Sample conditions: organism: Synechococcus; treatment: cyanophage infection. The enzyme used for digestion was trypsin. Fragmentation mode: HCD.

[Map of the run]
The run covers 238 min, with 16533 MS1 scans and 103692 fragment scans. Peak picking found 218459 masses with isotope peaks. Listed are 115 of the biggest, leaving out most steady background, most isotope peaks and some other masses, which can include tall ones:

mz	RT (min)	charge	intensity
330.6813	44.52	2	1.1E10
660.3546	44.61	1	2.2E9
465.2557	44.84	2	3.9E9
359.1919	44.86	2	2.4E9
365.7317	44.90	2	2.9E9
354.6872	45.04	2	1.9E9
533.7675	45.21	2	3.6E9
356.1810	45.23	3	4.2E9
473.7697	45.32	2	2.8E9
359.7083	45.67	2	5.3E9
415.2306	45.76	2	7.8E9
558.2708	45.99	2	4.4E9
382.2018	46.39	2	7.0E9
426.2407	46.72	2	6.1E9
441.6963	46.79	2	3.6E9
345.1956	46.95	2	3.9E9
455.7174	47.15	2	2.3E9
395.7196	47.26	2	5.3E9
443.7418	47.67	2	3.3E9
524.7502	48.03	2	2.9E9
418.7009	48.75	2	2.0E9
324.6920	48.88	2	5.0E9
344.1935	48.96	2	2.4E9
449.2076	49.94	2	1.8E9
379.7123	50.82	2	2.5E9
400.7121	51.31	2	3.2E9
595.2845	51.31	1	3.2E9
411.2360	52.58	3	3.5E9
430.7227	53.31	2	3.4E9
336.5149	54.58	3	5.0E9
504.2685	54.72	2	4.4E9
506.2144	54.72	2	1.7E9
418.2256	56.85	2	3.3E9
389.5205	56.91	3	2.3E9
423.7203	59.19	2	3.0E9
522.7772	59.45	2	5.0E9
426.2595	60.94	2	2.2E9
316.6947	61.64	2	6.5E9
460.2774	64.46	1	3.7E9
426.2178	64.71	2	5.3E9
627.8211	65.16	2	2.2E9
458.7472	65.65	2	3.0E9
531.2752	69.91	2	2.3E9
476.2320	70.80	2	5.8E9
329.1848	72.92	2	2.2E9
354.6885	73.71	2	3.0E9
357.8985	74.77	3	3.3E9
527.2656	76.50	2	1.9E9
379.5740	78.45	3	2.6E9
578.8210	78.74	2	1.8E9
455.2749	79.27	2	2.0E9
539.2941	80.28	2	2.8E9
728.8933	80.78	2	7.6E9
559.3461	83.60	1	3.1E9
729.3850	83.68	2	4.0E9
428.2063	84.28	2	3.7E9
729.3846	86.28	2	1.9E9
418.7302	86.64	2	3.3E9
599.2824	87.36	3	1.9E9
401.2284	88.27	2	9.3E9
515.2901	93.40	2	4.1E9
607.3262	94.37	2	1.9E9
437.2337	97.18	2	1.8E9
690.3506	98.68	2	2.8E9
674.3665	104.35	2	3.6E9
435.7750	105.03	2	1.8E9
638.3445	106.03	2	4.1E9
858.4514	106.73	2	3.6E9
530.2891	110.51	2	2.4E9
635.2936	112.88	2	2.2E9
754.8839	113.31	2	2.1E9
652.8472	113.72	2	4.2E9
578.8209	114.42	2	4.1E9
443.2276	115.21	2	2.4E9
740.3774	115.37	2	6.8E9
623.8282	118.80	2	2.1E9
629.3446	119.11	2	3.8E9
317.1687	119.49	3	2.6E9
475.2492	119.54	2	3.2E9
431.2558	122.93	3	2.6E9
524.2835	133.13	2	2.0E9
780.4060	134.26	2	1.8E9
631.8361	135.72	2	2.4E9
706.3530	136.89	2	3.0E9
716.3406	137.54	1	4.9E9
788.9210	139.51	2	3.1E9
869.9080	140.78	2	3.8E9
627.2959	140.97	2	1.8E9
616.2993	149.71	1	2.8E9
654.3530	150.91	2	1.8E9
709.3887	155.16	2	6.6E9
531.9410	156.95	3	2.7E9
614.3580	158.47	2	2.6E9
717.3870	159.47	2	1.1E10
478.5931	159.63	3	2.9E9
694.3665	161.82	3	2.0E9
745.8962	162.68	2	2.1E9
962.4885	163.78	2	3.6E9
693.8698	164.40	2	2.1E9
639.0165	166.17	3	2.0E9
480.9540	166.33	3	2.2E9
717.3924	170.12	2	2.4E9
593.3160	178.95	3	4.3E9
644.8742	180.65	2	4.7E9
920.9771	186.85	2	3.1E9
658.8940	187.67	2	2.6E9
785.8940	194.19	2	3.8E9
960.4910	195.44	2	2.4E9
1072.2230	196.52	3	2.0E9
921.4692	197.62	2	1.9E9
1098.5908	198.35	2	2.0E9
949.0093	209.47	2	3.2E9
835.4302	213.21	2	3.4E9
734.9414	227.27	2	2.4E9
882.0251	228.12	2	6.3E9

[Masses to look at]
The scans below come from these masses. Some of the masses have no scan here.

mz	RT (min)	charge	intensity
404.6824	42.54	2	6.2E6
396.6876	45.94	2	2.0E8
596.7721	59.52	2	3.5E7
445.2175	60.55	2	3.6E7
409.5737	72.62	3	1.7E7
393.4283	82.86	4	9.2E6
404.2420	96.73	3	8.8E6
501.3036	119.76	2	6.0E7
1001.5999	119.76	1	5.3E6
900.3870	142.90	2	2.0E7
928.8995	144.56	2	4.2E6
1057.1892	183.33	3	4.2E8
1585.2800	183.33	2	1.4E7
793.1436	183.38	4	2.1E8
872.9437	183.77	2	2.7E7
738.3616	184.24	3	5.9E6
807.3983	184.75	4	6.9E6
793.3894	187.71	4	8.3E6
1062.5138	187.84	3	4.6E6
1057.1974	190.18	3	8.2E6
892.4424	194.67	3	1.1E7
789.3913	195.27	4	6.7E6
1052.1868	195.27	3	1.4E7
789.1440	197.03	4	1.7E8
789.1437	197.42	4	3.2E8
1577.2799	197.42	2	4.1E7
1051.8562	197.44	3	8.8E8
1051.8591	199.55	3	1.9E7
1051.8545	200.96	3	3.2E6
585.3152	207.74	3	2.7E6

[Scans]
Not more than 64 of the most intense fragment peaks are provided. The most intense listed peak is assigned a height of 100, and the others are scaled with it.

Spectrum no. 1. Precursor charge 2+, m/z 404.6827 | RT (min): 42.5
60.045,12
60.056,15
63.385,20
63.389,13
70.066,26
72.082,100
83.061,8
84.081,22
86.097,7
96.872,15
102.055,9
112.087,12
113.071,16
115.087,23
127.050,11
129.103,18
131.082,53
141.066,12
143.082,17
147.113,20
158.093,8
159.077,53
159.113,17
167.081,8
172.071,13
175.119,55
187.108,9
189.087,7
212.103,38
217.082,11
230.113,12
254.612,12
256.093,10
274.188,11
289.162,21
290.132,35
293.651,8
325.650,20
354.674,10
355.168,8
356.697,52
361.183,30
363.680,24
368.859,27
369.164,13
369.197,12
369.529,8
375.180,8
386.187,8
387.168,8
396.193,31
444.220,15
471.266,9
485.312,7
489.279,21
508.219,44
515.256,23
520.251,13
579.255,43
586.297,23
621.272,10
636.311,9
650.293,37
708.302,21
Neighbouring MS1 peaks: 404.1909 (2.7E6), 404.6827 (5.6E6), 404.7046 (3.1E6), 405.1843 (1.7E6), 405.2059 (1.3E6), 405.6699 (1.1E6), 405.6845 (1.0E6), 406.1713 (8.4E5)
Matched peaks: 60.045: immonium S, 112.087: immonium R-17, 131.082: a2, 141.066: b2-18, 158.093: y1-17, 159.077: b2, 175.119: y1, 212.103: b3-18, 230.113: b3, 254.612: y4^2, 290.132: y5^2, 293.651: y6-64^2, 325.650: y6^2, 361.183: y3, 369.164: y7^2, 444.220: y4-64, 508.219: y4, 515.256: y5-64, 579.255: y5, 586.297: y6-64, 650.293: y6
Interpretation: ASAAM[Oxidation]ADR
Estimated probability: 0.90
Next best: none in contention

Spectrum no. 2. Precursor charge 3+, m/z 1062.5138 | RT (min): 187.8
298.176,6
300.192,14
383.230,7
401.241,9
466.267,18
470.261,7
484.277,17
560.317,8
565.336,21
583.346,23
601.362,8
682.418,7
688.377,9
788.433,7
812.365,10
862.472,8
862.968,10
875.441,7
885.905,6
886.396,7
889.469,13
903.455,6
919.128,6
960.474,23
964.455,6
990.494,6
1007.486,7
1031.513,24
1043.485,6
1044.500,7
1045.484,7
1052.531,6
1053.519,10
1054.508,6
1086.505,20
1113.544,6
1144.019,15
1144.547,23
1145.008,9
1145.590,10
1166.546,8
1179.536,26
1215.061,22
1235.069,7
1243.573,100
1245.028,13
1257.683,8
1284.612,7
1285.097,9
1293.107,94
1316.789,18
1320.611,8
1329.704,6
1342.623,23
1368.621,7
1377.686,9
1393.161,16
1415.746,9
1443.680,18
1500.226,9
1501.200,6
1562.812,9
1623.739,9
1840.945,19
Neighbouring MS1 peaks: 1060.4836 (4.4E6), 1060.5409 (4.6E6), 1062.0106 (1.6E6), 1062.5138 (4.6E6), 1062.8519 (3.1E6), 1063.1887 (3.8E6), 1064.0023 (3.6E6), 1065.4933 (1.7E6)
Matched peaks: 300.192: b3, 383.230: b4-18, 401.241: b4, 484.277: b5-18, 560.317: y5, 583.346: b6-18, 601.362: b6, 682.418: b7-18, 688.377: y6, 812.365: y15^2, 885.905: y16^2, 1007.486: y18^2, 1086.505: y20^2, 1144.019: y21^2, 1166.546: y10, 1179.536: y22^2, 1215.061: y23^2, 1235.069: y24-17^2, 1243.573: y24^2, 1293.107: y25^2, 1342.623: y26^2, 1368.621: y12, 1393.161: y27^2, 1415.746: b15, 1443.680: y28^2, 1500.226: y29^2, 1562.812: b16, 1623.739: y15
Interpretation: SVITTVVGAADSASRFPSASDM[Dioxidation]ESVQGSIQR
Estimated probability: 0.85
Next best: none in contention

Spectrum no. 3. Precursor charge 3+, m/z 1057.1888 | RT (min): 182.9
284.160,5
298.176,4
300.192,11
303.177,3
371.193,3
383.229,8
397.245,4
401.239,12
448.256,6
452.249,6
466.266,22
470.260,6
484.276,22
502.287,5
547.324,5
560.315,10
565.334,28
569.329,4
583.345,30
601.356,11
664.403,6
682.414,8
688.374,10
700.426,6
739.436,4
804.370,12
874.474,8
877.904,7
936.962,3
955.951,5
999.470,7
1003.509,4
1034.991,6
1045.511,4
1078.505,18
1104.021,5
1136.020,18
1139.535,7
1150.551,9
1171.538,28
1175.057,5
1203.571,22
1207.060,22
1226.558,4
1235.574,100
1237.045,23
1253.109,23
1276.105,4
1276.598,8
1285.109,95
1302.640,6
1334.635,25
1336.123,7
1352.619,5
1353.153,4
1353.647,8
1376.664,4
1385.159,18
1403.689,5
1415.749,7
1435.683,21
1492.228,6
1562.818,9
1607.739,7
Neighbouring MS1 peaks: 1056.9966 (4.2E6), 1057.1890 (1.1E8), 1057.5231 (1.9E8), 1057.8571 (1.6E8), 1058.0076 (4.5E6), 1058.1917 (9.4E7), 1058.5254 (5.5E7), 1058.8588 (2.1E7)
Against scan 2, the neutral mass is about 15.97 Da lighter. Recurring here: that scan's b3, b4, b6, b15, b16, y5 and y6. Shifted by that mass, divided by the ion's charge: scan 2's y10 to 1150.551, y12 to 1352.619, y15 to 1607.739, y15^2 to 804.370, y16^2 to 877.904.
Matched peaks: 300.192: b3, 303.177: y2, 383.229: b4-18, 401.239: b4, 484.276: b5-18, 502.287: b5, 560.315: y5, 583.345: b6-18, 601.356: b6, 682.414: b7-18, 688.374: y6, 700.426: b7, 739.436: b8-18, 804.370: y15^2, 874.474: y8, 877.904: y16^2, 955.951: y17^2, 999.470: y18^2, 1003.509: y9, 1034.991: y19^2, 1078.505: y20^2, 1104.021: y21-64^2, 1136.020: y21^2, 1139.535: b23-18^2, 1150.551: y10, 1171.538: y22^2, 1175.057: y23-64^2, 1203.571: y24-64^2, 1207.060: y23^2, 1226.558: y24-18^2, 1235.574: y24^2, 1253.109: y25-64^2, 1276.105: y25-18^2, 1276.598: y25-17^2, 1285.109: y25^2, 1302.640: y26-64^2, 1334.635: y26^2, 1352.619: y12, 1353.153: y27-64^2, 1353.647: y27-64^2 isotope, 1385.159: y27^2, 1403.689: y28-64^2, 1415.749: b15, 1435.683: y28^2, 1492.228: y29^2, 1562.818: b16, 1607.739: y15
Interpretation: SVITTVVGAADSASRFPSASDM[Oxidation]ESVQGSIQR
Estimated probability: 0.99
Next best: none in contention

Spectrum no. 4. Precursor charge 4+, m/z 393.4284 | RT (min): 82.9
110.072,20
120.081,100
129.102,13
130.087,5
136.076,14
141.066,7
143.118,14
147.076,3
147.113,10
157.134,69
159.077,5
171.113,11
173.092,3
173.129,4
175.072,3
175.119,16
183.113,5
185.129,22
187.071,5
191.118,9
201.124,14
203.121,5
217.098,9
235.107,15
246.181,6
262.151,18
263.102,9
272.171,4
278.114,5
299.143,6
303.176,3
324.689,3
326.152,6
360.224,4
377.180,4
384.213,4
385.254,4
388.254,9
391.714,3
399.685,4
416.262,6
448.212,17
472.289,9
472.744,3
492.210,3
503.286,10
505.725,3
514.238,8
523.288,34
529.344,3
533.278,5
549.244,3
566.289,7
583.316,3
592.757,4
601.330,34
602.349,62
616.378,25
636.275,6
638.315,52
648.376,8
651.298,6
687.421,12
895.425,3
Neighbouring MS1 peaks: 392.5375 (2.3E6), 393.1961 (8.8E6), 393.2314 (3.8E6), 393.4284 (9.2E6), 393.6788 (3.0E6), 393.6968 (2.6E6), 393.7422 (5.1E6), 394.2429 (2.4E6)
Matched peaks: 110.072: immonium H, 120.081: immonium F, 159.077: a2, 175.119: y1, 187.071: b2, 262.151: y2, 299.143: y7^3, 326.152: y5^2, 377.180: y3, 399.685: y6^2, 448.212: y7^2, 505.725: y8^2, 514.238: y4, 549.244: y9^2, 592.757: y10^2, 636.275: y11^2, 651.298: y5, 895.425: y7
Interpretation: ADLSSSDPFHHDSR
Estimated probability: 0.99
Next best: none in contention

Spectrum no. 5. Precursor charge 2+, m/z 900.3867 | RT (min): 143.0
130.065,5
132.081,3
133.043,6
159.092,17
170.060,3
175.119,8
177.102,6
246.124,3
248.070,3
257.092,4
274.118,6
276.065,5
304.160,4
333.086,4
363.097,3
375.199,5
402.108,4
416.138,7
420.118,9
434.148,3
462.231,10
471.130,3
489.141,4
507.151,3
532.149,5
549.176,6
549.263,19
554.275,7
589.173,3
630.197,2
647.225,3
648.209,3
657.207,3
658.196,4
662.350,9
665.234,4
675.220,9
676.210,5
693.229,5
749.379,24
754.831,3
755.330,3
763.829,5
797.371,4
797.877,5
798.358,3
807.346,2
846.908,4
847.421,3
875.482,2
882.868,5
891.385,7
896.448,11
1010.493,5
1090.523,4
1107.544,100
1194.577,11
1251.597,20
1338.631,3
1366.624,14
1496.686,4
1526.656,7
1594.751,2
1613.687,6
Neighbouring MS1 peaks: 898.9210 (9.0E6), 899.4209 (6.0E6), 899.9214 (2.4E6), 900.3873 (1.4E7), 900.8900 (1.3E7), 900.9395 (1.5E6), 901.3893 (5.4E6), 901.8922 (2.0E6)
Matched peaks: 133.043: immonium C(cam), 159.092: immonium W, 175.119: y1, 246.124: a2, 248.070: internal SC[Carbamidomethyl], 274.118: b2, 276.065: internal C[Carbamidomethyl]D, 304.160: y2, 333.086: internal C[Carbamidomethyl]DG, 363.097: internal SC[Carbamidomethyl]D, 375.199: y3, 416.138: b3-18, 420.118: internal SC[Carbamidomethyl]DG, 434.148: b3, 462.231: y4, 549.176: b4, 549.263: y5, 554.275: y10^2, 662.350: y6, 665.234: a6, 675.220: b6-18, 693.229: b6, 749.379: y7, 754.831: y14-18^2, 755.330: y14-18^2 isotope, 763.829: y14^2, 807.346: y15^2, 891.385: p-18^2, 896.448: y8, 1010.493: y9, 1090.523: y10-17, 1107.544: y10, 1194.577: y11, 1251.597: y12, 1366.624: y13, 1526.656: y14, 1613.687: y15
Interpretation: WSC[Carbamidomethyl]DGSPNFSLSSAER
Estimated probability: 0.99
Next best: none in contention

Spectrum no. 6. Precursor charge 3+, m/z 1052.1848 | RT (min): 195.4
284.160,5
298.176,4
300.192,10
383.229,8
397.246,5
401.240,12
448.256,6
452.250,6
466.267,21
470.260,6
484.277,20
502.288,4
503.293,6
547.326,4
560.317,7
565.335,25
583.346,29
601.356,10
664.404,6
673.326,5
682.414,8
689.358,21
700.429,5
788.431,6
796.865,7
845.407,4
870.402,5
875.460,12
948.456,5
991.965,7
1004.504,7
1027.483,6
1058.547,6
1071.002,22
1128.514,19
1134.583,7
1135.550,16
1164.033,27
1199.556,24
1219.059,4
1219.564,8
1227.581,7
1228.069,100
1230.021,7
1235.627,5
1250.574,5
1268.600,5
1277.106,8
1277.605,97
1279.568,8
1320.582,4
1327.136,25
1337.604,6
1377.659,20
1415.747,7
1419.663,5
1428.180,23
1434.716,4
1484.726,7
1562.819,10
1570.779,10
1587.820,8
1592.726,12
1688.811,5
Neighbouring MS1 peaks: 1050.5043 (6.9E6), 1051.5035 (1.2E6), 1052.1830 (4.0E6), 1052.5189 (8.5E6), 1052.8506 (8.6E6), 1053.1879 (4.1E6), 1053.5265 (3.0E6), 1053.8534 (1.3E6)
Relative to scan 3, this peptide measures about 15.01 Da lighter. The peaks in common include scan 3's b3, b4, b5, b6, b7, b15, b16 and y5. Moved by the same mass, divided by the ion's charge: scan 3's y10 to 1135.550, y12 to 1337.604, y15 to 1592.726, y15^2 to 796.865, y16^2 to 870.402.
Matched peaks: 300.192: b3, 383.229: b4-18, 401.240: b4, 484.277: b5-18, 502.288: b5, 503.293: y4, 560.317: y5, 583.346: b6-18, 601.356: b6, 682.414: b7-18, 689.358: y6, 700.429: b7, 788.431: y7, 796.865: y15^2, 870.402: y16^2, 875.460: y8, 948.456: y17^2, 991.965: y18^2, 1004.504: y9, 1027.483: y19^2, 1071.002: y20^2, 1128.514: y21^2, 1135.550: y10, 1164.033: y22^2, 1199.556: y23^2, 1219.059: y24-18^2, 1219.564: y24-17^2, 1228.069: y24^2, 1250.574: y11, 1268.600: y25-18^2, 1277.605: y25^2, 1320.582: y12-17, 1327.136: y26^2, 1337.604: y12, 1377.659: y27^2, 1415.747: b15, 1419.663: y28-17^2, 1428.180: y28^2, 1484.726: y29^2, 1562.819: b16, 1592.726: y15
Interpretation: SVITTVVGAADSASRFPSASDMESVQ[Deamidated]GSIQR
Estimated probability: 0.98
Next best: none in contention

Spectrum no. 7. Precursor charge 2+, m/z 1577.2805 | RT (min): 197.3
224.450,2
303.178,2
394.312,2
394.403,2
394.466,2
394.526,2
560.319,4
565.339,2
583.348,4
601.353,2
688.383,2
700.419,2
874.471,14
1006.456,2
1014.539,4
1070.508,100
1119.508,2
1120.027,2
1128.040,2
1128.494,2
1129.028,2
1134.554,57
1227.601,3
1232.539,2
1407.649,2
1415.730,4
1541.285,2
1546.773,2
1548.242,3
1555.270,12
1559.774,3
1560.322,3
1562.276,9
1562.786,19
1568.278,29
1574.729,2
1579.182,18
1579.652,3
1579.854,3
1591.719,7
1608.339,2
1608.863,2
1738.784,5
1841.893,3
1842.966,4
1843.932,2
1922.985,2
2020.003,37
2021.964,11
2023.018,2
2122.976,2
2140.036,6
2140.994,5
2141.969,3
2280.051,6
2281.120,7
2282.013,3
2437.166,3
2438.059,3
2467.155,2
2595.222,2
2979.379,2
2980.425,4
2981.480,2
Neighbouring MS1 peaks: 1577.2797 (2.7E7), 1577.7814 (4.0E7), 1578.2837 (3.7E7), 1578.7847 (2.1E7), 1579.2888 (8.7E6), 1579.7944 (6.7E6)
Against scan 6, the neutral mass is about 0.99 Da lighter. Recurring here: that scan's b6, b7, b15 and y5. Shifted by that mass, divided by the ion's charge: scan 6's y6 to 688.383, y8 to 874.471, y10 to 1134.554, y15 to 1591.719, y20^2 to 1070.508.
Matched peaks: 303.178: y2, 560.319: y5, 583.348: b6-18, 601.353: b6, 688.383: y6, 700.419: b7, 874.471: y8, 1014.539: b11, 1070.508: y20^2, 1119.508: y21-17^2, 1128.040: y21^2, 1134.554: y10, 1232.539: y11-17, 1407.649: y13, 1415.730: b15, 1568.278: p-18^2, 1574.729: y15-17, 1591.719: y15, 1738.784: y16, 2020.003: b21, 2122.976: y20-17, 2140.036: y20, 2280.051: b23, 2979.379: b30
Interpretation: SVITTVVGAADSASRFPSASDMESVQGSIQR
Estimated probability: 0.90
Next best: none in contention

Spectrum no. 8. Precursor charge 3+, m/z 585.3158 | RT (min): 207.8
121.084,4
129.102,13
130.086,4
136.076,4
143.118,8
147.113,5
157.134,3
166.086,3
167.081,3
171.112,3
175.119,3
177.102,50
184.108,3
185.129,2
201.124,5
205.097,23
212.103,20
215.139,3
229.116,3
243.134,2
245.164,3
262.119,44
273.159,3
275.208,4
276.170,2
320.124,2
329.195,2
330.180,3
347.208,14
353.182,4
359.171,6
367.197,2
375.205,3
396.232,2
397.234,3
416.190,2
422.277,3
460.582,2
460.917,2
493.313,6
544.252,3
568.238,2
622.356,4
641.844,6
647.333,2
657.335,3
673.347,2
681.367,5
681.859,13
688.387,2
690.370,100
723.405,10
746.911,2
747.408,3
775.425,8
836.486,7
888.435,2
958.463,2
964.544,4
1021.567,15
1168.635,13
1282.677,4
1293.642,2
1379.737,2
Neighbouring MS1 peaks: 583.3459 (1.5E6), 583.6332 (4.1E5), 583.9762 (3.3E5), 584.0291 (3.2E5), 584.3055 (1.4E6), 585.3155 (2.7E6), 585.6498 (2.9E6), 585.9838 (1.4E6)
Matched peaks: 129.102: y1-18, 130.086: y1-17, 143.118: internal GL-28, 147.113: y1, 171.112: internal GL, 177.102: a2, 184.108: internal PN-28, 205.097: b2, 212.103: internal PN, 215.139: internal LT, 262.119: b3, 275.208: y2, 276.170: internal FK, 347.208: a4, 359.171: internal PNF, 375.205: b4, 416.190: internal PNFG, 422.277: y3, 493.313: y4, 544.252: internal PNFGQ, 622.356: y5, 641.844: y11^2, 657.335: internal PNFGQL, 681.367: y12-18^2, 681.859: y12-17^2, 690.370: y12^2, 723.405: y6, 746.911: y13^2, 747.408: y13^2 isotope, 775.425: y14^2, 836.486: y7, 964.544: y8, 1021.567: y9, 1168.635: y10, 1282.677: y11, 1379.737: y12
Interpretation: GFGLPNFGQLTEAFKK
Estimated probability: 0.99
Next best: none in contention

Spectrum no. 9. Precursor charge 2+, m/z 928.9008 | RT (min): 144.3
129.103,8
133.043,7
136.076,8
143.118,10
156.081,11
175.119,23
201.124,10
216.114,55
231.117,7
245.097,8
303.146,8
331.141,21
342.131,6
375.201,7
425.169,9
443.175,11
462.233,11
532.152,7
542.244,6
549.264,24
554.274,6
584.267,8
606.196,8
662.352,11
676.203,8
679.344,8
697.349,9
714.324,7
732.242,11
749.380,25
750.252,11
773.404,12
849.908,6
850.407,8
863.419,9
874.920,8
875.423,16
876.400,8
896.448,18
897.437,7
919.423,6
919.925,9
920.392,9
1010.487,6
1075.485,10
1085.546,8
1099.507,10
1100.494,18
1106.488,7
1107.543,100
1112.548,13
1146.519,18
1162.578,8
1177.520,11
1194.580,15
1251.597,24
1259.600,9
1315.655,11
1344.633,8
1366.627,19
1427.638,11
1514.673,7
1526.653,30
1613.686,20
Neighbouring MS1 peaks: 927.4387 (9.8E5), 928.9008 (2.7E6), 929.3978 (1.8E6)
Compared with scan 5, this peptide measures about 57.03 Da heavier. The peaks in common include that scan's y9, y10, y10^2, y11, y12, y13, y14 and y15. Shifted by that mass: scan 5's b2 to 331.141, b4 to 606.196, b6 to 750.252.
Matched peaks: 133.043: immonium C(cam), 175.119: y1, 201.124: internal SL, 216.114: a1, 303.146: a2, 331.141: b2, 375.201: y3, 462.233: y4, 549.264: y5, 554.274: y10^2, 606.196: b4, 662.352: y6, 732.242: b6-18, 749.380: y7, 750.252: b6, 896.448: y8, 920.392: p-17^2, 1010.487: y9, 1107.543: y10, 1194.580: y11, 1251.597: y12, 1366.627: y13, 1526.653: y14, 1613.686: y15
Interpretation: [Carbamidomethyl]-WSC[Carbamidomethyl]DGSPNFSLSSAER
Estimated probability: 0.85
Next best: none in contention

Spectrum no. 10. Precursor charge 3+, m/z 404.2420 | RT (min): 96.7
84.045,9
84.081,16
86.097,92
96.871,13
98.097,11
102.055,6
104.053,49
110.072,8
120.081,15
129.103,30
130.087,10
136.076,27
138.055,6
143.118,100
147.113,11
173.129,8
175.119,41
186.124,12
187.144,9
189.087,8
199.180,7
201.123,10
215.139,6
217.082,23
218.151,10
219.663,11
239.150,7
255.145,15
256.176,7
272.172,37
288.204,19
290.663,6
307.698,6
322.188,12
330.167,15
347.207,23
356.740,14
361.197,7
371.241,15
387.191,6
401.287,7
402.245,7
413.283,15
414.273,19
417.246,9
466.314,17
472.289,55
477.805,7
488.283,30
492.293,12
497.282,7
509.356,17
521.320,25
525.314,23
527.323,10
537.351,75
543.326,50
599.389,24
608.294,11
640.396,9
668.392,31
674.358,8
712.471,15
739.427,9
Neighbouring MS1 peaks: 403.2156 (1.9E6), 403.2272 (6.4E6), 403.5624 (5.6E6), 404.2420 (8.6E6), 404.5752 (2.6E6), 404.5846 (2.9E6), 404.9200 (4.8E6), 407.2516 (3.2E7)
Matched peaks: 86.097: immonium L/I, 104.053: immonium M, 173.129: internal TV-28, 175.119: y1, 186.124: y3^2, 201.123: internal TV, 239.150: b2-17, 255.145: y2-17, 256.176: b2, 272.172: y2, 371.241: y3, 466.314: b4, 472.289: y4, 509.356: a5, 525.314: y5-18, 537.351: b5, 543.326: y5, 640.396: a6, 668.392: b6, 739.427: b7
Interpretation: VRPIAMATVPR
Estimated probability: 0.99
Next best: none in contention

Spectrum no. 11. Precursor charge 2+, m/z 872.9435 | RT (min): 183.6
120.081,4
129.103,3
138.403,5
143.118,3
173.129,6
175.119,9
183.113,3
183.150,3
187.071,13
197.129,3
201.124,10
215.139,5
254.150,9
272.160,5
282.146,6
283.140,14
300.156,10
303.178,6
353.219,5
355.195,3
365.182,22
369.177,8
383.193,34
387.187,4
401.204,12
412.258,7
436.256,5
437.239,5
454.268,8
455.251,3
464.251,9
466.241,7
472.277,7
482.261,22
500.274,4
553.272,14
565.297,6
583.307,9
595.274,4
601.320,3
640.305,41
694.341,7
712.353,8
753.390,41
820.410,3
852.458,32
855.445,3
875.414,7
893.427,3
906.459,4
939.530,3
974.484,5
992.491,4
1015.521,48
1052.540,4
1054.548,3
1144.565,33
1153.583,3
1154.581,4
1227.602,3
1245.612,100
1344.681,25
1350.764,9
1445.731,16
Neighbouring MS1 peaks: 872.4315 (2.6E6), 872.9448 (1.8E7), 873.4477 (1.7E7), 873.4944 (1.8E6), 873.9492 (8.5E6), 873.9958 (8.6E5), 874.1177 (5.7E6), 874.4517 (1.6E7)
Matched peaks: 173.129: internal TV-28, 175.119: y1, 183.113: internal TV-18, 187.071: b2, 197.129: internal LT-18, 201.124: internal TV, 215.139: internal LT, 272.160: a3, 282.146: b3-18, 300.156: b3, 303.178: y3, 383.193: b4-18, 401.204: b4, 466.241: y4, 472.277: a5, 482.261: b5-18, 500.274: b5, 553.272: y5, 583.307: b6-18, 601.320: b6, 640.305: y6, 712.353: b7-18, 753.390: y7, 852.458: y8, 875.414: b8-18, 893.427: b8, 974.484: b9-18, 992.491: b9, 1015.521: y9, 1144.565: y10, 1227.602: y11-18, 1245.612: y11, 1344.681: y12, 1445.731: y13
Interpretation: EGLTVTEYVISSYGAR
Estimated probability: 0.99
Next best: none in contention

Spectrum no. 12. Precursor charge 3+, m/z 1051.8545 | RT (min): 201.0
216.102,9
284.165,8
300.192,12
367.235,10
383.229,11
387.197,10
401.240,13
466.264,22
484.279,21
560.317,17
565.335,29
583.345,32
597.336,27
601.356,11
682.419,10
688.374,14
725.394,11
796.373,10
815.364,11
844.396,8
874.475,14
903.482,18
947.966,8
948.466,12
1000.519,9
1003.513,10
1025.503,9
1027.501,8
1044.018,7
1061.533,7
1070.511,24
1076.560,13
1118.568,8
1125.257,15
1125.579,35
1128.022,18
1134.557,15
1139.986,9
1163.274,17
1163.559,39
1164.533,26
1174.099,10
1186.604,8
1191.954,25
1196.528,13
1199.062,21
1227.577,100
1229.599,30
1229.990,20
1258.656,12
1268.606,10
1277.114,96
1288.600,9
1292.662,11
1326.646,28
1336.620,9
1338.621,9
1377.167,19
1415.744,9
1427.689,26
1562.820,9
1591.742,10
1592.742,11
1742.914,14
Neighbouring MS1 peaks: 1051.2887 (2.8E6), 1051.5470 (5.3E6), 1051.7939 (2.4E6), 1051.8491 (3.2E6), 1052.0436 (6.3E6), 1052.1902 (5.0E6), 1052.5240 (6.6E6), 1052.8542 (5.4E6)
Same neutral mass as scan 7, in a different charge state, but 4 min later. Shared peaks include scan 7's b15, y5, y6, y8, y10, y15, y20^2 and y21^2.
Matched peaks: 300.192: b3, 383.229: b4-18, 401.240: b4, 484.279: b5-18, 560.317: y5, 583.345: b6-18, 601.356: b6, 682.419: b7-18, 688.374: y6, 796.373: y15^2, 874.475: y8, 947.966: y17^2, 948.466: y17^2 isotope, 1003.513: y9, 1070.511: y20^2, 1128.022: y21^2, 1134.557: y10, 1199.062: y23^2, 1227.577: y24^2, 1268.606: y25-17^2, 1277.114: y25^2, 1326.646: y26^2, 1336.620: y12, 1377.167: y27^2, 1415.744: b15, 1427.689: y28^2, 1562.820: b16, 1591.742: y15, 1592.742: y15 isotope
Interpretation: SVITTVVGAADSASRFPSASDMESVQGSIQR
Estimated probability: 0.99
Next best: none in contention

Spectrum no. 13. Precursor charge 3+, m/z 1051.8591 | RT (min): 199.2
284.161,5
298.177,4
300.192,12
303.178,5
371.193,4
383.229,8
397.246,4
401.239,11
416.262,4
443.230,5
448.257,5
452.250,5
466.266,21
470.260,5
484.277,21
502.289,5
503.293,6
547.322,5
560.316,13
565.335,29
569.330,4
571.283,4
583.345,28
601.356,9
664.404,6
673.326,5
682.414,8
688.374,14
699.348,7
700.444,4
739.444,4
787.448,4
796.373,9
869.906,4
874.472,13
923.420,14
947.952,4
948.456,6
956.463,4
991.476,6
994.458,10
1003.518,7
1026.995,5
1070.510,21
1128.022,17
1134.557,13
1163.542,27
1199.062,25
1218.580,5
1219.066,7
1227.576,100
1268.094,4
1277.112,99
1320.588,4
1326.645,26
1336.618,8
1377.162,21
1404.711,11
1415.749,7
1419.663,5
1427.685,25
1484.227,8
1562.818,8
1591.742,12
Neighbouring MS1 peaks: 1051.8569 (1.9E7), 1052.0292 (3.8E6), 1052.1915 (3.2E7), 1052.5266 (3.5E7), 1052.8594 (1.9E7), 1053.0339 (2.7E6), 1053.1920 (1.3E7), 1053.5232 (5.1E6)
The same neutral mass as scan 7, in a different charge state, but 2 min later. Shared peaks include scan 7's y2, y5, y6, y8, y10, y15, y20^2 and y21^2.
Matched peaks: 300.192: b3, 303.178: y2, 383.229: b4-18, 401.239: b4, 416.262: y3, 484.277: b5-18, 502.289: b5, 503.293: y4, 560.316: y5, 583.345: b6-18, 601.356: b6, 682.414: b7-18, 688.374: y6, 787.448: y7, 796.373: y15^2, 869.906: y16^2, 874.472: y8, 947.952: y17^2, 948.456: y17^2 isotope, 991.476: y18^2, 1003.518: y9, 1026.995: y19^2, 1070.510: y20^2, 1128.022: y21^2, 1134.557: y10, 1163.542: y22^2, 1199.062: y23^2, 1219.066: y24-17^2, 1227.576: y24^2, 1268.094: y25-18^2, 1277.112: y25^2, 1326.645: y26^2, 1336.618: y12, 1377.162: y27^2, 1415.749: b15, 1427.685: y28^2, 1484.227: y29^2, 1562.818: b16, 1591.742: y15
Interpretation: SVITTVVGAADSASRFPSASDMESVQGSIQR
Estimated probability: 0.99
Next best: none in contention

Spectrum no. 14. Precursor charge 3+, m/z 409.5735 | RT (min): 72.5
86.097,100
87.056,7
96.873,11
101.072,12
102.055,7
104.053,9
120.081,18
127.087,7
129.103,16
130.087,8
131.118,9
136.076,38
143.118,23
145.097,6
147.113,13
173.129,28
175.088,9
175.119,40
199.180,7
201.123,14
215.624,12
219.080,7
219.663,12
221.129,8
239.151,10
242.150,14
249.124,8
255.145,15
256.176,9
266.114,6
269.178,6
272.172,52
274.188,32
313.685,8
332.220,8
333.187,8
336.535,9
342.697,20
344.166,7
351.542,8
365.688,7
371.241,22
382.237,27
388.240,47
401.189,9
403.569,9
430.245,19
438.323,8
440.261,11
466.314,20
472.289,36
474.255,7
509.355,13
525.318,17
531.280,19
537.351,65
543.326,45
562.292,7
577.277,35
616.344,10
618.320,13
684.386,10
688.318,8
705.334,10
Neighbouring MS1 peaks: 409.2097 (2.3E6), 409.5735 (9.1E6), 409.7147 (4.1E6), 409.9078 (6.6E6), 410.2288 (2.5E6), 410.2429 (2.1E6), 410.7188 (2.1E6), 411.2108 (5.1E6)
Relative to scan 10, this peptide measures about 15.99 Da heavier. Shared peaks include scan 10's b2, b4, b5, y1, y2, y3, y4 and y5. Moved by the same mass: that scan's b6 to 684.386.
Matched peaks: 86.097: immonium L/I, 104.053: immonium M, 120.081: b2-17^2, 173.129: internal TV-28, 175.119: y1, 201.123: internal TV, 219.080: internal AM[Oxidation], 239.151: b2-17, 255.145: y2-17, 256.176: b2, 269.178: b5^2, 272.172: y2, 342.697: b6^2, 371.241: y3, 388.240: p-64^3, 403.569: p-18^3, 466.314: b4, 472.289: y4, 509.355: a5, 525.318: y5-18, 537.351: b5, 543.326: y5, 684.386: b6
Interpretation: VRPIAM[Oxidation]ATVPR
Estimated probability: 0.99
Next best: none in contention

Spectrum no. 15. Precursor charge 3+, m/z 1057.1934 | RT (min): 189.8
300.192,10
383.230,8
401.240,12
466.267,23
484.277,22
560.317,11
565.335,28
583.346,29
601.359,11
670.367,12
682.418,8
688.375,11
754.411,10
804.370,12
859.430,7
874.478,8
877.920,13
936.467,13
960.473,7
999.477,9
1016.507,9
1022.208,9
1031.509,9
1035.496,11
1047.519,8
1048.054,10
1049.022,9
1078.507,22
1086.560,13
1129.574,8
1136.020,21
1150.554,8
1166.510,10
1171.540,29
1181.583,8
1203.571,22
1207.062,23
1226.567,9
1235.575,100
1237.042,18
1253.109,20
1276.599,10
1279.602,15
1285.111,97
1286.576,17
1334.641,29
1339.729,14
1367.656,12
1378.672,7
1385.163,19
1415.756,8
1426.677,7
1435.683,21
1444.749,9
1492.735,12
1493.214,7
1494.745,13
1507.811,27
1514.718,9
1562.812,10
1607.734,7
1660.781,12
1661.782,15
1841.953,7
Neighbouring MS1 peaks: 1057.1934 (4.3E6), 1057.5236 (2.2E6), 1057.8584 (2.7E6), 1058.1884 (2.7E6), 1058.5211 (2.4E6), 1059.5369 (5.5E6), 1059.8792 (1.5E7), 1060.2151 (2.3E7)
The same precursor as scan 3, but 7 min later. Recurring here: scan 3's y21^2, y22^2, y23^2, y24^2, y25^2, y26^2, y27^2 and y28^2.
Matched peaks: 300.192: b3, 383.230: b4-18, 401.240: b4, 484.277: b5-18, 560.317: y5, 583.346: b6-18, 601.359: b6, 670.367: y6-18, 682.418: b7-18, 688.375: y6, 804.370: y15^2, 874.478: y8, 999.477: y18^2, 1078.507: y20^2, 1086.560: y10-64, 1136.020: y21^2, 1150.554: y10, 1171.540: y22^2, 1203.571: y24-64^2, 1207.062: y23^2, 1226.567: y24-18^2, 1235.575: y24^2, 1253.109: y25-64^2, 1276.599: y25-17^2, 1285.111: y25^2, 1334.641: y26^2, 1385.163: y27^2, 1415.756: b15, 1426.677: y28-18^2, 1435.683: y28^2, 1562.812: b16, 1607.734: y15
Interpretation: SVITTVVGAADSASRFPSASDM[Oxidation]ESVQGSIQR
Estimated probability: 0.90
Next best: none in contention

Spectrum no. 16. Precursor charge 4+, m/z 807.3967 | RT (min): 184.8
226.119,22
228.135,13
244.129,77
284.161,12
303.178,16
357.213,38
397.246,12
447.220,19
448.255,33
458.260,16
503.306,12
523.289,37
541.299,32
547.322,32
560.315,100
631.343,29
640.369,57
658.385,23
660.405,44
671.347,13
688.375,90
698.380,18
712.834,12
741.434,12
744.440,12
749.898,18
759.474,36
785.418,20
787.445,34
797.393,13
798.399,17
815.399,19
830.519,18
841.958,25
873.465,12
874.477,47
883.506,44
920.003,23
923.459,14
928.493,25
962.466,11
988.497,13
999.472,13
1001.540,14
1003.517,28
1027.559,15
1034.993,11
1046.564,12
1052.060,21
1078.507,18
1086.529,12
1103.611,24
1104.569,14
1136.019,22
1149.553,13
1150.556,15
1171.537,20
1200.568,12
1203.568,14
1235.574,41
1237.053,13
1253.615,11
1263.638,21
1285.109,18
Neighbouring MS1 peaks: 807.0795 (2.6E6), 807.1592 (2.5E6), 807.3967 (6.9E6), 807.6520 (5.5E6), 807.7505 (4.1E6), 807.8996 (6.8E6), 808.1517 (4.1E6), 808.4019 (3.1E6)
Relative to scan 15, the neutral mass is about 57.00 Da heavier. Shared peaks include scan 15's y8, y10, y18^2, y20^2, y21^2, y22^2, y24^2 and y25^2.
Matched peaks: 226.119: b2-18, 228.135: internal VQ, 244.129: b2, 303.178: y2, 357.213: b3, 458.260: b4, 541.299: b5-18, 560.315: y5, 640.369: b6-18, 658.385: b6, 671.347: y6-17, 688.375: y6, 787.445: y7, 874.477: y8, 999.472: y18^2, 1003.517: y9, 1034.993: y19^2, 1078.507: y20^2, 1136.019: y21^2, 1150.556: y10, 1171.537: y22^2, 1203.568: y24-64^2, 1235.574: y24^2, 1285.109: y25^2
Interpretation: [Carbamidomethyl]-SVITTVVGAADSASRFPSASDM[Oxidation]ESVQGSIQR
Estimated probability: 0.70
Next best: none in contention

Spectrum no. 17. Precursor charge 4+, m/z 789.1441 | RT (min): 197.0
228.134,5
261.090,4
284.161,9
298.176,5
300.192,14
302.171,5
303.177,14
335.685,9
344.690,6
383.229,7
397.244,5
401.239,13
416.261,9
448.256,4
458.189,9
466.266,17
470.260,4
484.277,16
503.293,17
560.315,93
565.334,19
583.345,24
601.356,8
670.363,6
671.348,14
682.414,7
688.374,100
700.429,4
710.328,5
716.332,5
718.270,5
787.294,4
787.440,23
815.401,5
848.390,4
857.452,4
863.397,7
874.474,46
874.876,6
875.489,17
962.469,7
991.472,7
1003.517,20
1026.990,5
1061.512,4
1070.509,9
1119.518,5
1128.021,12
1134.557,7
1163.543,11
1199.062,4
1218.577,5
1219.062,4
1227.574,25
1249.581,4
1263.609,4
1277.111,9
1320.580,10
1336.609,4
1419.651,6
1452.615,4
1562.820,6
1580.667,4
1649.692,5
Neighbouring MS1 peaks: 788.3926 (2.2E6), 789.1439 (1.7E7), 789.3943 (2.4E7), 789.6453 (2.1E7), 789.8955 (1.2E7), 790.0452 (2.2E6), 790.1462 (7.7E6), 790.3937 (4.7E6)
The same neutral mass as scan 7, in a different charge state and at about the same time. The peaks in common include that scan's b7, y2, y5, y6, y8, y10, y20^2 and y21^2.
Matched peaks: 228.134: internal VQ, 261.090: internal ME, 284.161: internal TTV-18, 300.192: b3, 302.171: internal TTV, 303.177: y2, 335.685: y6-18^2, 344.690: y6^2, 383.229: b4-18, 401.239: b4, 416.261: y3, 458.189: internal PSASD, 484.277: b5-18, 503.293: y4, 560.315: y5, 583.345: b6-18, 601.356: b6, 670.363: y6-18, 671.348: y6-17, 682.414: b7-18, 688.374: y6, 700.429: b7, 787.440: y7, 857.452: y8-17, 874.474: y8, 991.472: y18^2, 1003.517: y9, 1026.990: y19^2, 1061.512: y20-18^2, 1070.509: y20^2, 1119.518: y21-17^2, 1128.021: y21^2, 1134.557: y10, 1163.543: y22^2, 1199.062: y23^2, 1219.062: y24-17^2, 1227.574: y24^2, 1249.581: y11, 1277.111: y25^2, 1336.609: y12, 1562.820: b16
Interpretation: SVITTVVGAADSASRFPSASDMESVQGSIQR
Estimated probability: 0.99
Next best: none in contention

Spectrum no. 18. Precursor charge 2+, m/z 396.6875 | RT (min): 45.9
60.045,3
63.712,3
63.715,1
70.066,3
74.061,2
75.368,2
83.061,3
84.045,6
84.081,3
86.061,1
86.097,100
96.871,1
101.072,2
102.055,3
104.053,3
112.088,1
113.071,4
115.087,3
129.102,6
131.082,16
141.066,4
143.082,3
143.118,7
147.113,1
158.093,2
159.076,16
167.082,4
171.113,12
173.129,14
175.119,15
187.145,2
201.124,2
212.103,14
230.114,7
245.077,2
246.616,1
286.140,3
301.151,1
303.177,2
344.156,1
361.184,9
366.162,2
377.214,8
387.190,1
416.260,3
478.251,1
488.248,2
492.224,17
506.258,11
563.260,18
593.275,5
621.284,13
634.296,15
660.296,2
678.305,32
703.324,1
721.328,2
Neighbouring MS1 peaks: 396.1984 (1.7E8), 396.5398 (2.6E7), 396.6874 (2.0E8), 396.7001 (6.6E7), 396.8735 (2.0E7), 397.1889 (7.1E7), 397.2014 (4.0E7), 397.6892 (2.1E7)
Relative to scan 1, this peptide measures about 15.99 Da lighter. The peaks in common include that scan's b2, b3, y1 and y3. Shifted by that mass, divided by the ion's charge: that scan's y4 to 492.224, y4^2 to 246.616, y5 to 563.260, y6 to 634.296.
Matched peaks: 60.045: immonium S, 104.053: immonium M, 112.088: immonium R-17, 131.082: a2, 141.066: b2-18, 158.093: y1-17, 159.076: b2, 175.119: y1, 212.103: b3-18, 230.114: b3, 246.616: y4^2, 301.151: b4, 344.156: y3-17, 361.184: y3, 492.224: y4, 563.260: y5, 634.296: y6, 703.324: y7-18, 721.328: y7
Interpretation: ASAAMADR
Estimated probability: 0.99
Next best: none in contention

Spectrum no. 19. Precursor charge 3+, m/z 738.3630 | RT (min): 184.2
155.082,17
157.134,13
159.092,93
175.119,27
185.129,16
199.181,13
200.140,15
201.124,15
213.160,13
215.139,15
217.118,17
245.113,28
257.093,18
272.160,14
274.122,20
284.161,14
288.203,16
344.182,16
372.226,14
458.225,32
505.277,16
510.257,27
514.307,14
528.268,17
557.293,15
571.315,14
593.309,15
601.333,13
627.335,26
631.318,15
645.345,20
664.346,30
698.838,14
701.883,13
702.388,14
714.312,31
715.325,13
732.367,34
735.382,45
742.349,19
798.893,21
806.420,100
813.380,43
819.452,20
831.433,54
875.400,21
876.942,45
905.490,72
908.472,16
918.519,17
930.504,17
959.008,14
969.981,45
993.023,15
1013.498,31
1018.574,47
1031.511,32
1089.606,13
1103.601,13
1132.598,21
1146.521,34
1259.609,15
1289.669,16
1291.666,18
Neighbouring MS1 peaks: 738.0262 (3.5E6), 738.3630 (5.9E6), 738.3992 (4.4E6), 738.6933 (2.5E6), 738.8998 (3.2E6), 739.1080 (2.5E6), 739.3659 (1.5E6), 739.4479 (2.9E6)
Matched peaks: 159.092: immonium W, 175.119: y1, 274.122: b2, 288.203: y2, 514.307: y4, 601.333: y5, 698.838: y12^2, 742.349: y13^2, 798.893: y14^2, 875.400: y7, 876.942: y16^2, 969.981: y17^2, 1013.498: y18^2, 1031.511: y9, 1146.521: y10, 1259.609: y11
Interpretation: WSWGVISHLN[Deamidated]GVC[Carbamidomethyl]NSPELR with an M+1 precursor
Estimated probability: 0.55
Next best: none in contention

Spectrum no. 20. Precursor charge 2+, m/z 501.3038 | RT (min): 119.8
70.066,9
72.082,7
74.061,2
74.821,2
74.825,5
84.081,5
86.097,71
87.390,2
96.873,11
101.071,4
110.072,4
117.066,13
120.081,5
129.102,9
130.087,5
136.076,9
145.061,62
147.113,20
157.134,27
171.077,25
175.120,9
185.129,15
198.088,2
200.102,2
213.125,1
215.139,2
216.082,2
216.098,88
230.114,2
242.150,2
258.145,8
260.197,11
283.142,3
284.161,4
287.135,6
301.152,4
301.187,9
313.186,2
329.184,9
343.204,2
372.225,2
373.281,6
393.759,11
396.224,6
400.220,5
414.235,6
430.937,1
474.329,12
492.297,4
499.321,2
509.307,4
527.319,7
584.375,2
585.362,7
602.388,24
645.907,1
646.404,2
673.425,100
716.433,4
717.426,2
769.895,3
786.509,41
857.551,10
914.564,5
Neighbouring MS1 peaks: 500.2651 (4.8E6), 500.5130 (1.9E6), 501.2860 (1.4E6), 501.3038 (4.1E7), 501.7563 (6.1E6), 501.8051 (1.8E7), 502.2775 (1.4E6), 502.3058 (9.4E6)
Matched peaks: 74.061: immonium T, 84.081: immonium K-17, 86.097: immonium L/I, 101.071: immonium Q, 117.066: a2, 129.102: y1-18, 130.087: y1-17, 145.061: b2, 147.113: y1, 157.134: internal AL-28, 185.129: internal AL, 198.088: b3-18, 200.102: internal AQ, 215.139: internal TL, 216.098: b3, 230.114: internal QT, 242.150: internal GAL, 260.197: y2, 283.142: internal AQT-18, 301.152: internal AQT, 301.187: a4, 313.186: internal LAQ, 329.184: b4, 372.225: a5, 373.281: y3, 393.759: y7^2, 400.220: b5, 414.235: internal LAQT, 474.329: y4, 492.297: p-18^2, 584.375: y5-18, 585.362: y5-17, 602.388: y5, 673.425: y6, 786.509: y7, 857.551: y8, 914.564: y9
Interpretation: SGALAQTLLK
Estimated probability: 0.99
Next best: none in contention

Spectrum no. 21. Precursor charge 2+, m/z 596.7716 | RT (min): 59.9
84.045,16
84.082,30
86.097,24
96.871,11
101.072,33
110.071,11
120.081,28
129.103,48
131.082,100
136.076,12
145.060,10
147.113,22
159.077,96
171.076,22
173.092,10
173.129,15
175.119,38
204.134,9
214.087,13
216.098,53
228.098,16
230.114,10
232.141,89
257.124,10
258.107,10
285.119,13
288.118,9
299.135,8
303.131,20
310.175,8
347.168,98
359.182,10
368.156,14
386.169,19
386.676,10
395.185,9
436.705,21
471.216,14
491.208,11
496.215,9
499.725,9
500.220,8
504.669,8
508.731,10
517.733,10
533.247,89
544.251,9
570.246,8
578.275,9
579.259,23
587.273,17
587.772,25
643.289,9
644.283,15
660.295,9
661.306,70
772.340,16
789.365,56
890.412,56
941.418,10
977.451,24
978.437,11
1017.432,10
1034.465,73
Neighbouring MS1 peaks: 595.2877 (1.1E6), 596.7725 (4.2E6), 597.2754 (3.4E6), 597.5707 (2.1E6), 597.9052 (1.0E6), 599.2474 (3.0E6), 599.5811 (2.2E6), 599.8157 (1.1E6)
Matched peaks: 84.045: immonium Q-17, 101.072: immonium Q, 131.082: a2, 145.060: internal GS, 159.077: b2, 175.119: y1, 216.098: b3, 230.114: internal TQ, 232.141: y2, 257.124: internal QQ, 285.119: b4-18, 303.131: b4, 347.168: y3, 386.169: b5-18, 386.676: y6-17^2, 395.185: y6^2, 436.705: y7-18^2, 508.731: y9-18^2, 517.733: y9^2, 533.247: y4, 544.251: y10-18^2, 587.772: p-18^2, 644.283: y5-17, 660.295: b7, 661.306: y5, 772.340: y6-17, 789.365: y6, 890.412: y7, 977.451: y8, 1017.432: y9-17, 1034.465: y9
Interpretation: SAGSTQQWN[Deamidated]GR
Estimated probability: 0.99
Next best: none in contention

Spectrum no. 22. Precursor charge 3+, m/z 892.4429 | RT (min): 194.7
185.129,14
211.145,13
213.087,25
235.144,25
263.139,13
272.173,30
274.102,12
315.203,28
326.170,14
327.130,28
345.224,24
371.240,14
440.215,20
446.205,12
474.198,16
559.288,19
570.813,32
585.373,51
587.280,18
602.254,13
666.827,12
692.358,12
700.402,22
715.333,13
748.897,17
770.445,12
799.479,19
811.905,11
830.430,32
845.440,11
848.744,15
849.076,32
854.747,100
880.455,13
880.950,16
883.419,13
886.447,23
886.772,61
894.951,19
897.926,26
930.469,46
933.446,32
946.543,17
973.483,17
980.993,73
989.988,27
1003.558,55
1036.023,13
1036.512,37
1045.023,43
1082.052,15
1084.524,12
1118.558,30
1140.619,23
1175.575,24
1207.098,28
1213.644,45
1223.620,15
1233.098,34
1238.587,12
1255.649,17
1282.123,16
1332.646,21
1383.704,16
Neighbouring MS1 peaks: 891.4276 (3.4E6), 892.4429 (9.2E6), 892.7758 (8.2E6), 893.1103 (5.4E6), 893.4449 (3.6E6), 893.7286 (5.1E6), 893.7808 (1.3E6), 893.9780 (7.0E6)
Matched peaks: 211.145: b2, 213.087: internal PD, 272.173: y2, 326.170: b3, 327.130: internal PDN, 371.240: y3, 440.215: b4, 474.198: internal PDNF, 559.288: a5, 570.813: y10^2, 585.373: y5, 587.280: b5, 602.254: internal PDNFQ, 692.358: y12^2, 700.402: y6, 748.897: y13^2, 830.430: y14^2, 854.747: y22^3, 886.447: p-18^3, 886.772: p-17^3, 894.951: y15^2, 930.469: y16^2, 946.543: y8, 980.993: y17^2, 1003.558: y9, 1036.023: y18-18^2, 1036.512: y18-17^2, 1045.023: y18^2, 1118.558: y19^2, 1140.619: y10, 1175.575: y20^2, 1233.098: y21^2, 1255.649: y11, 1383.704: y12
Interpretation: LPDNFQTAEYLQDHGFVDTIVPR
Estimated probability: 0.99
Next best: none in contention

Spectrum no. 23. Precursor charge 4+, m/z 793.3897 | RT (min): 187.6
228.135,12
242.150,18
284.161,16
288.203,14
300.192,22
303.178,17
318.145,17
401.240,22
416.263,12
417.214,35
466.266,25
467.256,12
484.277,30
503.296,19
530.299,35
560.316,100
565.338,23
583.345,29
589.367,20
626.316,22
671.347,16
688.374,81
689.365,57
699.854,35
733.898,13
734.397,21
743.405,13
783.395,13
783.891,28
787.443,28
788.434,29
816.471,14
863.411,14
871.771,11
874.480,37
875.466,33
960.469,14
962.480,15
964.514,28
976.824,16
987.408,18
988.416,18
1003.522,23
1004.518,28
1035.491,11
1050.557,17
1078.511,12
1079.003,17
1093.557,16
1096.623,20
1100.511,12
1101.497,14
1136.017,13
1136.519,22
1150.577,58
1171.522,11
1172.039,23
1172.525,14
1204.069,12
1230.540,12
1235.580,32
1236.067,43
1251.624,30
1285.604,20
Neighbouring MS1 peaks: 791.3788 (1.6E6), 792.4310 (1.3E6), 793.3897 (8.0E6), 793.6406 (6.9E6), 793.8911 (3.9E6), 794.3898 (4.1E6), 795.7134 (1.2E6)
Against scan 15, the neutral mass is about 0.97 Da heavier. The peaks in common include that scan's b3, b4 and y5. Moved by the same mass, divided by the ion's charge: scan 15's y8 to 875.466, y20^2 to 1079.003, y21^2 to 1136.519, y22^2 to 1172.039, y24^2 to 1236.067.
Matched peaks: 228.135: internal VGA, 300.192: b3, 303.178: y2, 401.240: b4, 416.263: y3, 484.277: b5-18, 503.296: y4, 560.316: y5, 583.345: b6-18, 671.347: y6-18, 689.365: y6, 699.854: b15-17^2, 788.434: y7, 875.466: y8, 1004.518: y9, 1035.491: y19^2, 1079.003: y20^2, 1136.519: y21^2, 1172.039: y22^2, 1204.069: y24-64^2, 1236.067: y24^2, 1285.604: y25^2
Interpretation: SVITTVVGAADSASRFPSASDM[Oxidation]ESVQ[Deamidated]GSIQR
Estimated probability: 0.65
Next best: none in contention

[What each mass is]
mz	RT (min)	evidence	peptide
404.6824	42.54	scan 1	ASAAM[Oxidation]ADR
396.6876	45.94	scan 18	ASAAMADR
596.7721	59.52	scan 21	SAGSTQQWN[Deamidated]GR
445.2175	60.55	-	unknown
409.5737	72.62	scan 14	VRPIAM[Oxidation]ATVPR
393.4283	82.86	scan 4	ADLSSSDPFHHDSR
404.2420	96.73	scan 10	VRPIAMATVPR
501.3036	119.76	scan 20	SGALAQTLLK
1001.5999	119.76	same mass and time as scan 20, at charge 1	SGALAQTLLK
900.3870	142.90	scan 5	WSC[Carbamidomethyl]DGSPNFSLSSAER
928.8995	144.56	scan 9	[Carbamidomethyl]-WSC[Carbamidomethyl]DGSPNFSLSSAER
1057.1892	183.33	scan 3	SVITTVVGAADSASRFPSASDM[Oxidation]ESVQGSIQR
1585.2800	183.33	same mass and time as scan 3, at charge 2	SVITTVVGAADSASRFPSASDM[Oxidation]ESVQGSIQR
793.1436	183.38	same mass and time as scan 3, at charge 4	SVITTVVGAADSASRFPSASDM[Oxidation]ESVQGSIQR
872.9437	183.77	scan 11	EGLTVTEYVISSYGAR
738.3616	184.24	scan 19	WSWGVISHLN[Deamidated]GVC[Carbamidomethyl]NSPELR with an M+1 precursor (uncertain)
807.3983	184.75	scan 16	[Carbamidomethyl]-SVITTVVGAADSASRFPSASDM[Oxidation]ESVQGSIQR (uncertain)
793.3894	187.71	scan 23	SVITTVVGAADSASRFPSASDM[Oxidation]ESVQ[Deamidated]GSIQR (uncertain)
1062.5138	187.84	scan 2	SVITTVVGAADSASRFPSASDM[Dioxidation]ESVQGSIQR
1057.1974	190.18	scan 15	SVITTVVGAADSASRFPSASDM[Oxidation]ESVQGSIQR
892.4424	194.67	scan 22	LPDNFQTAEYLQDHGFVDTIVPR
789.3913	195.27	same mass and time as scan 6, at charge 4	SVITTVVGAADSASRFPSASDMESVQ[Deamidated]GSIQR
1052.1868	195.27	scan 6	SVITTVVGAADSASRFPSASDMESVQ[Deamidated]GSIQR
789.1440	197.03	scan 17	SVITTVVGAADSASRFPSASDMESVQGSIQR
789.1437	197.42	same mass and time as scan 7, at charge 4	SVITTVVGAADSASRFPSASDMESVQGSIQR
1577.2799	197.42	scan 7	SVITTVVGAADSASRFPSASDMESVQGSIQR
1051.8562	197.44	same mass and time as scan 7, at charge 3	SVITTVVGAADSASRFPSASDMESVQGSIQR
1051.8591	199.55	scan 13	SVITTVVGAADSASRFPSASDMESVQGSIQR
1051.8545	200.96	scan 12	SVITTVVGAADSASRFPSASDMESVQGSIQR
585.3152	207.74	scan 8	GFGLPNFGQLTEAFKK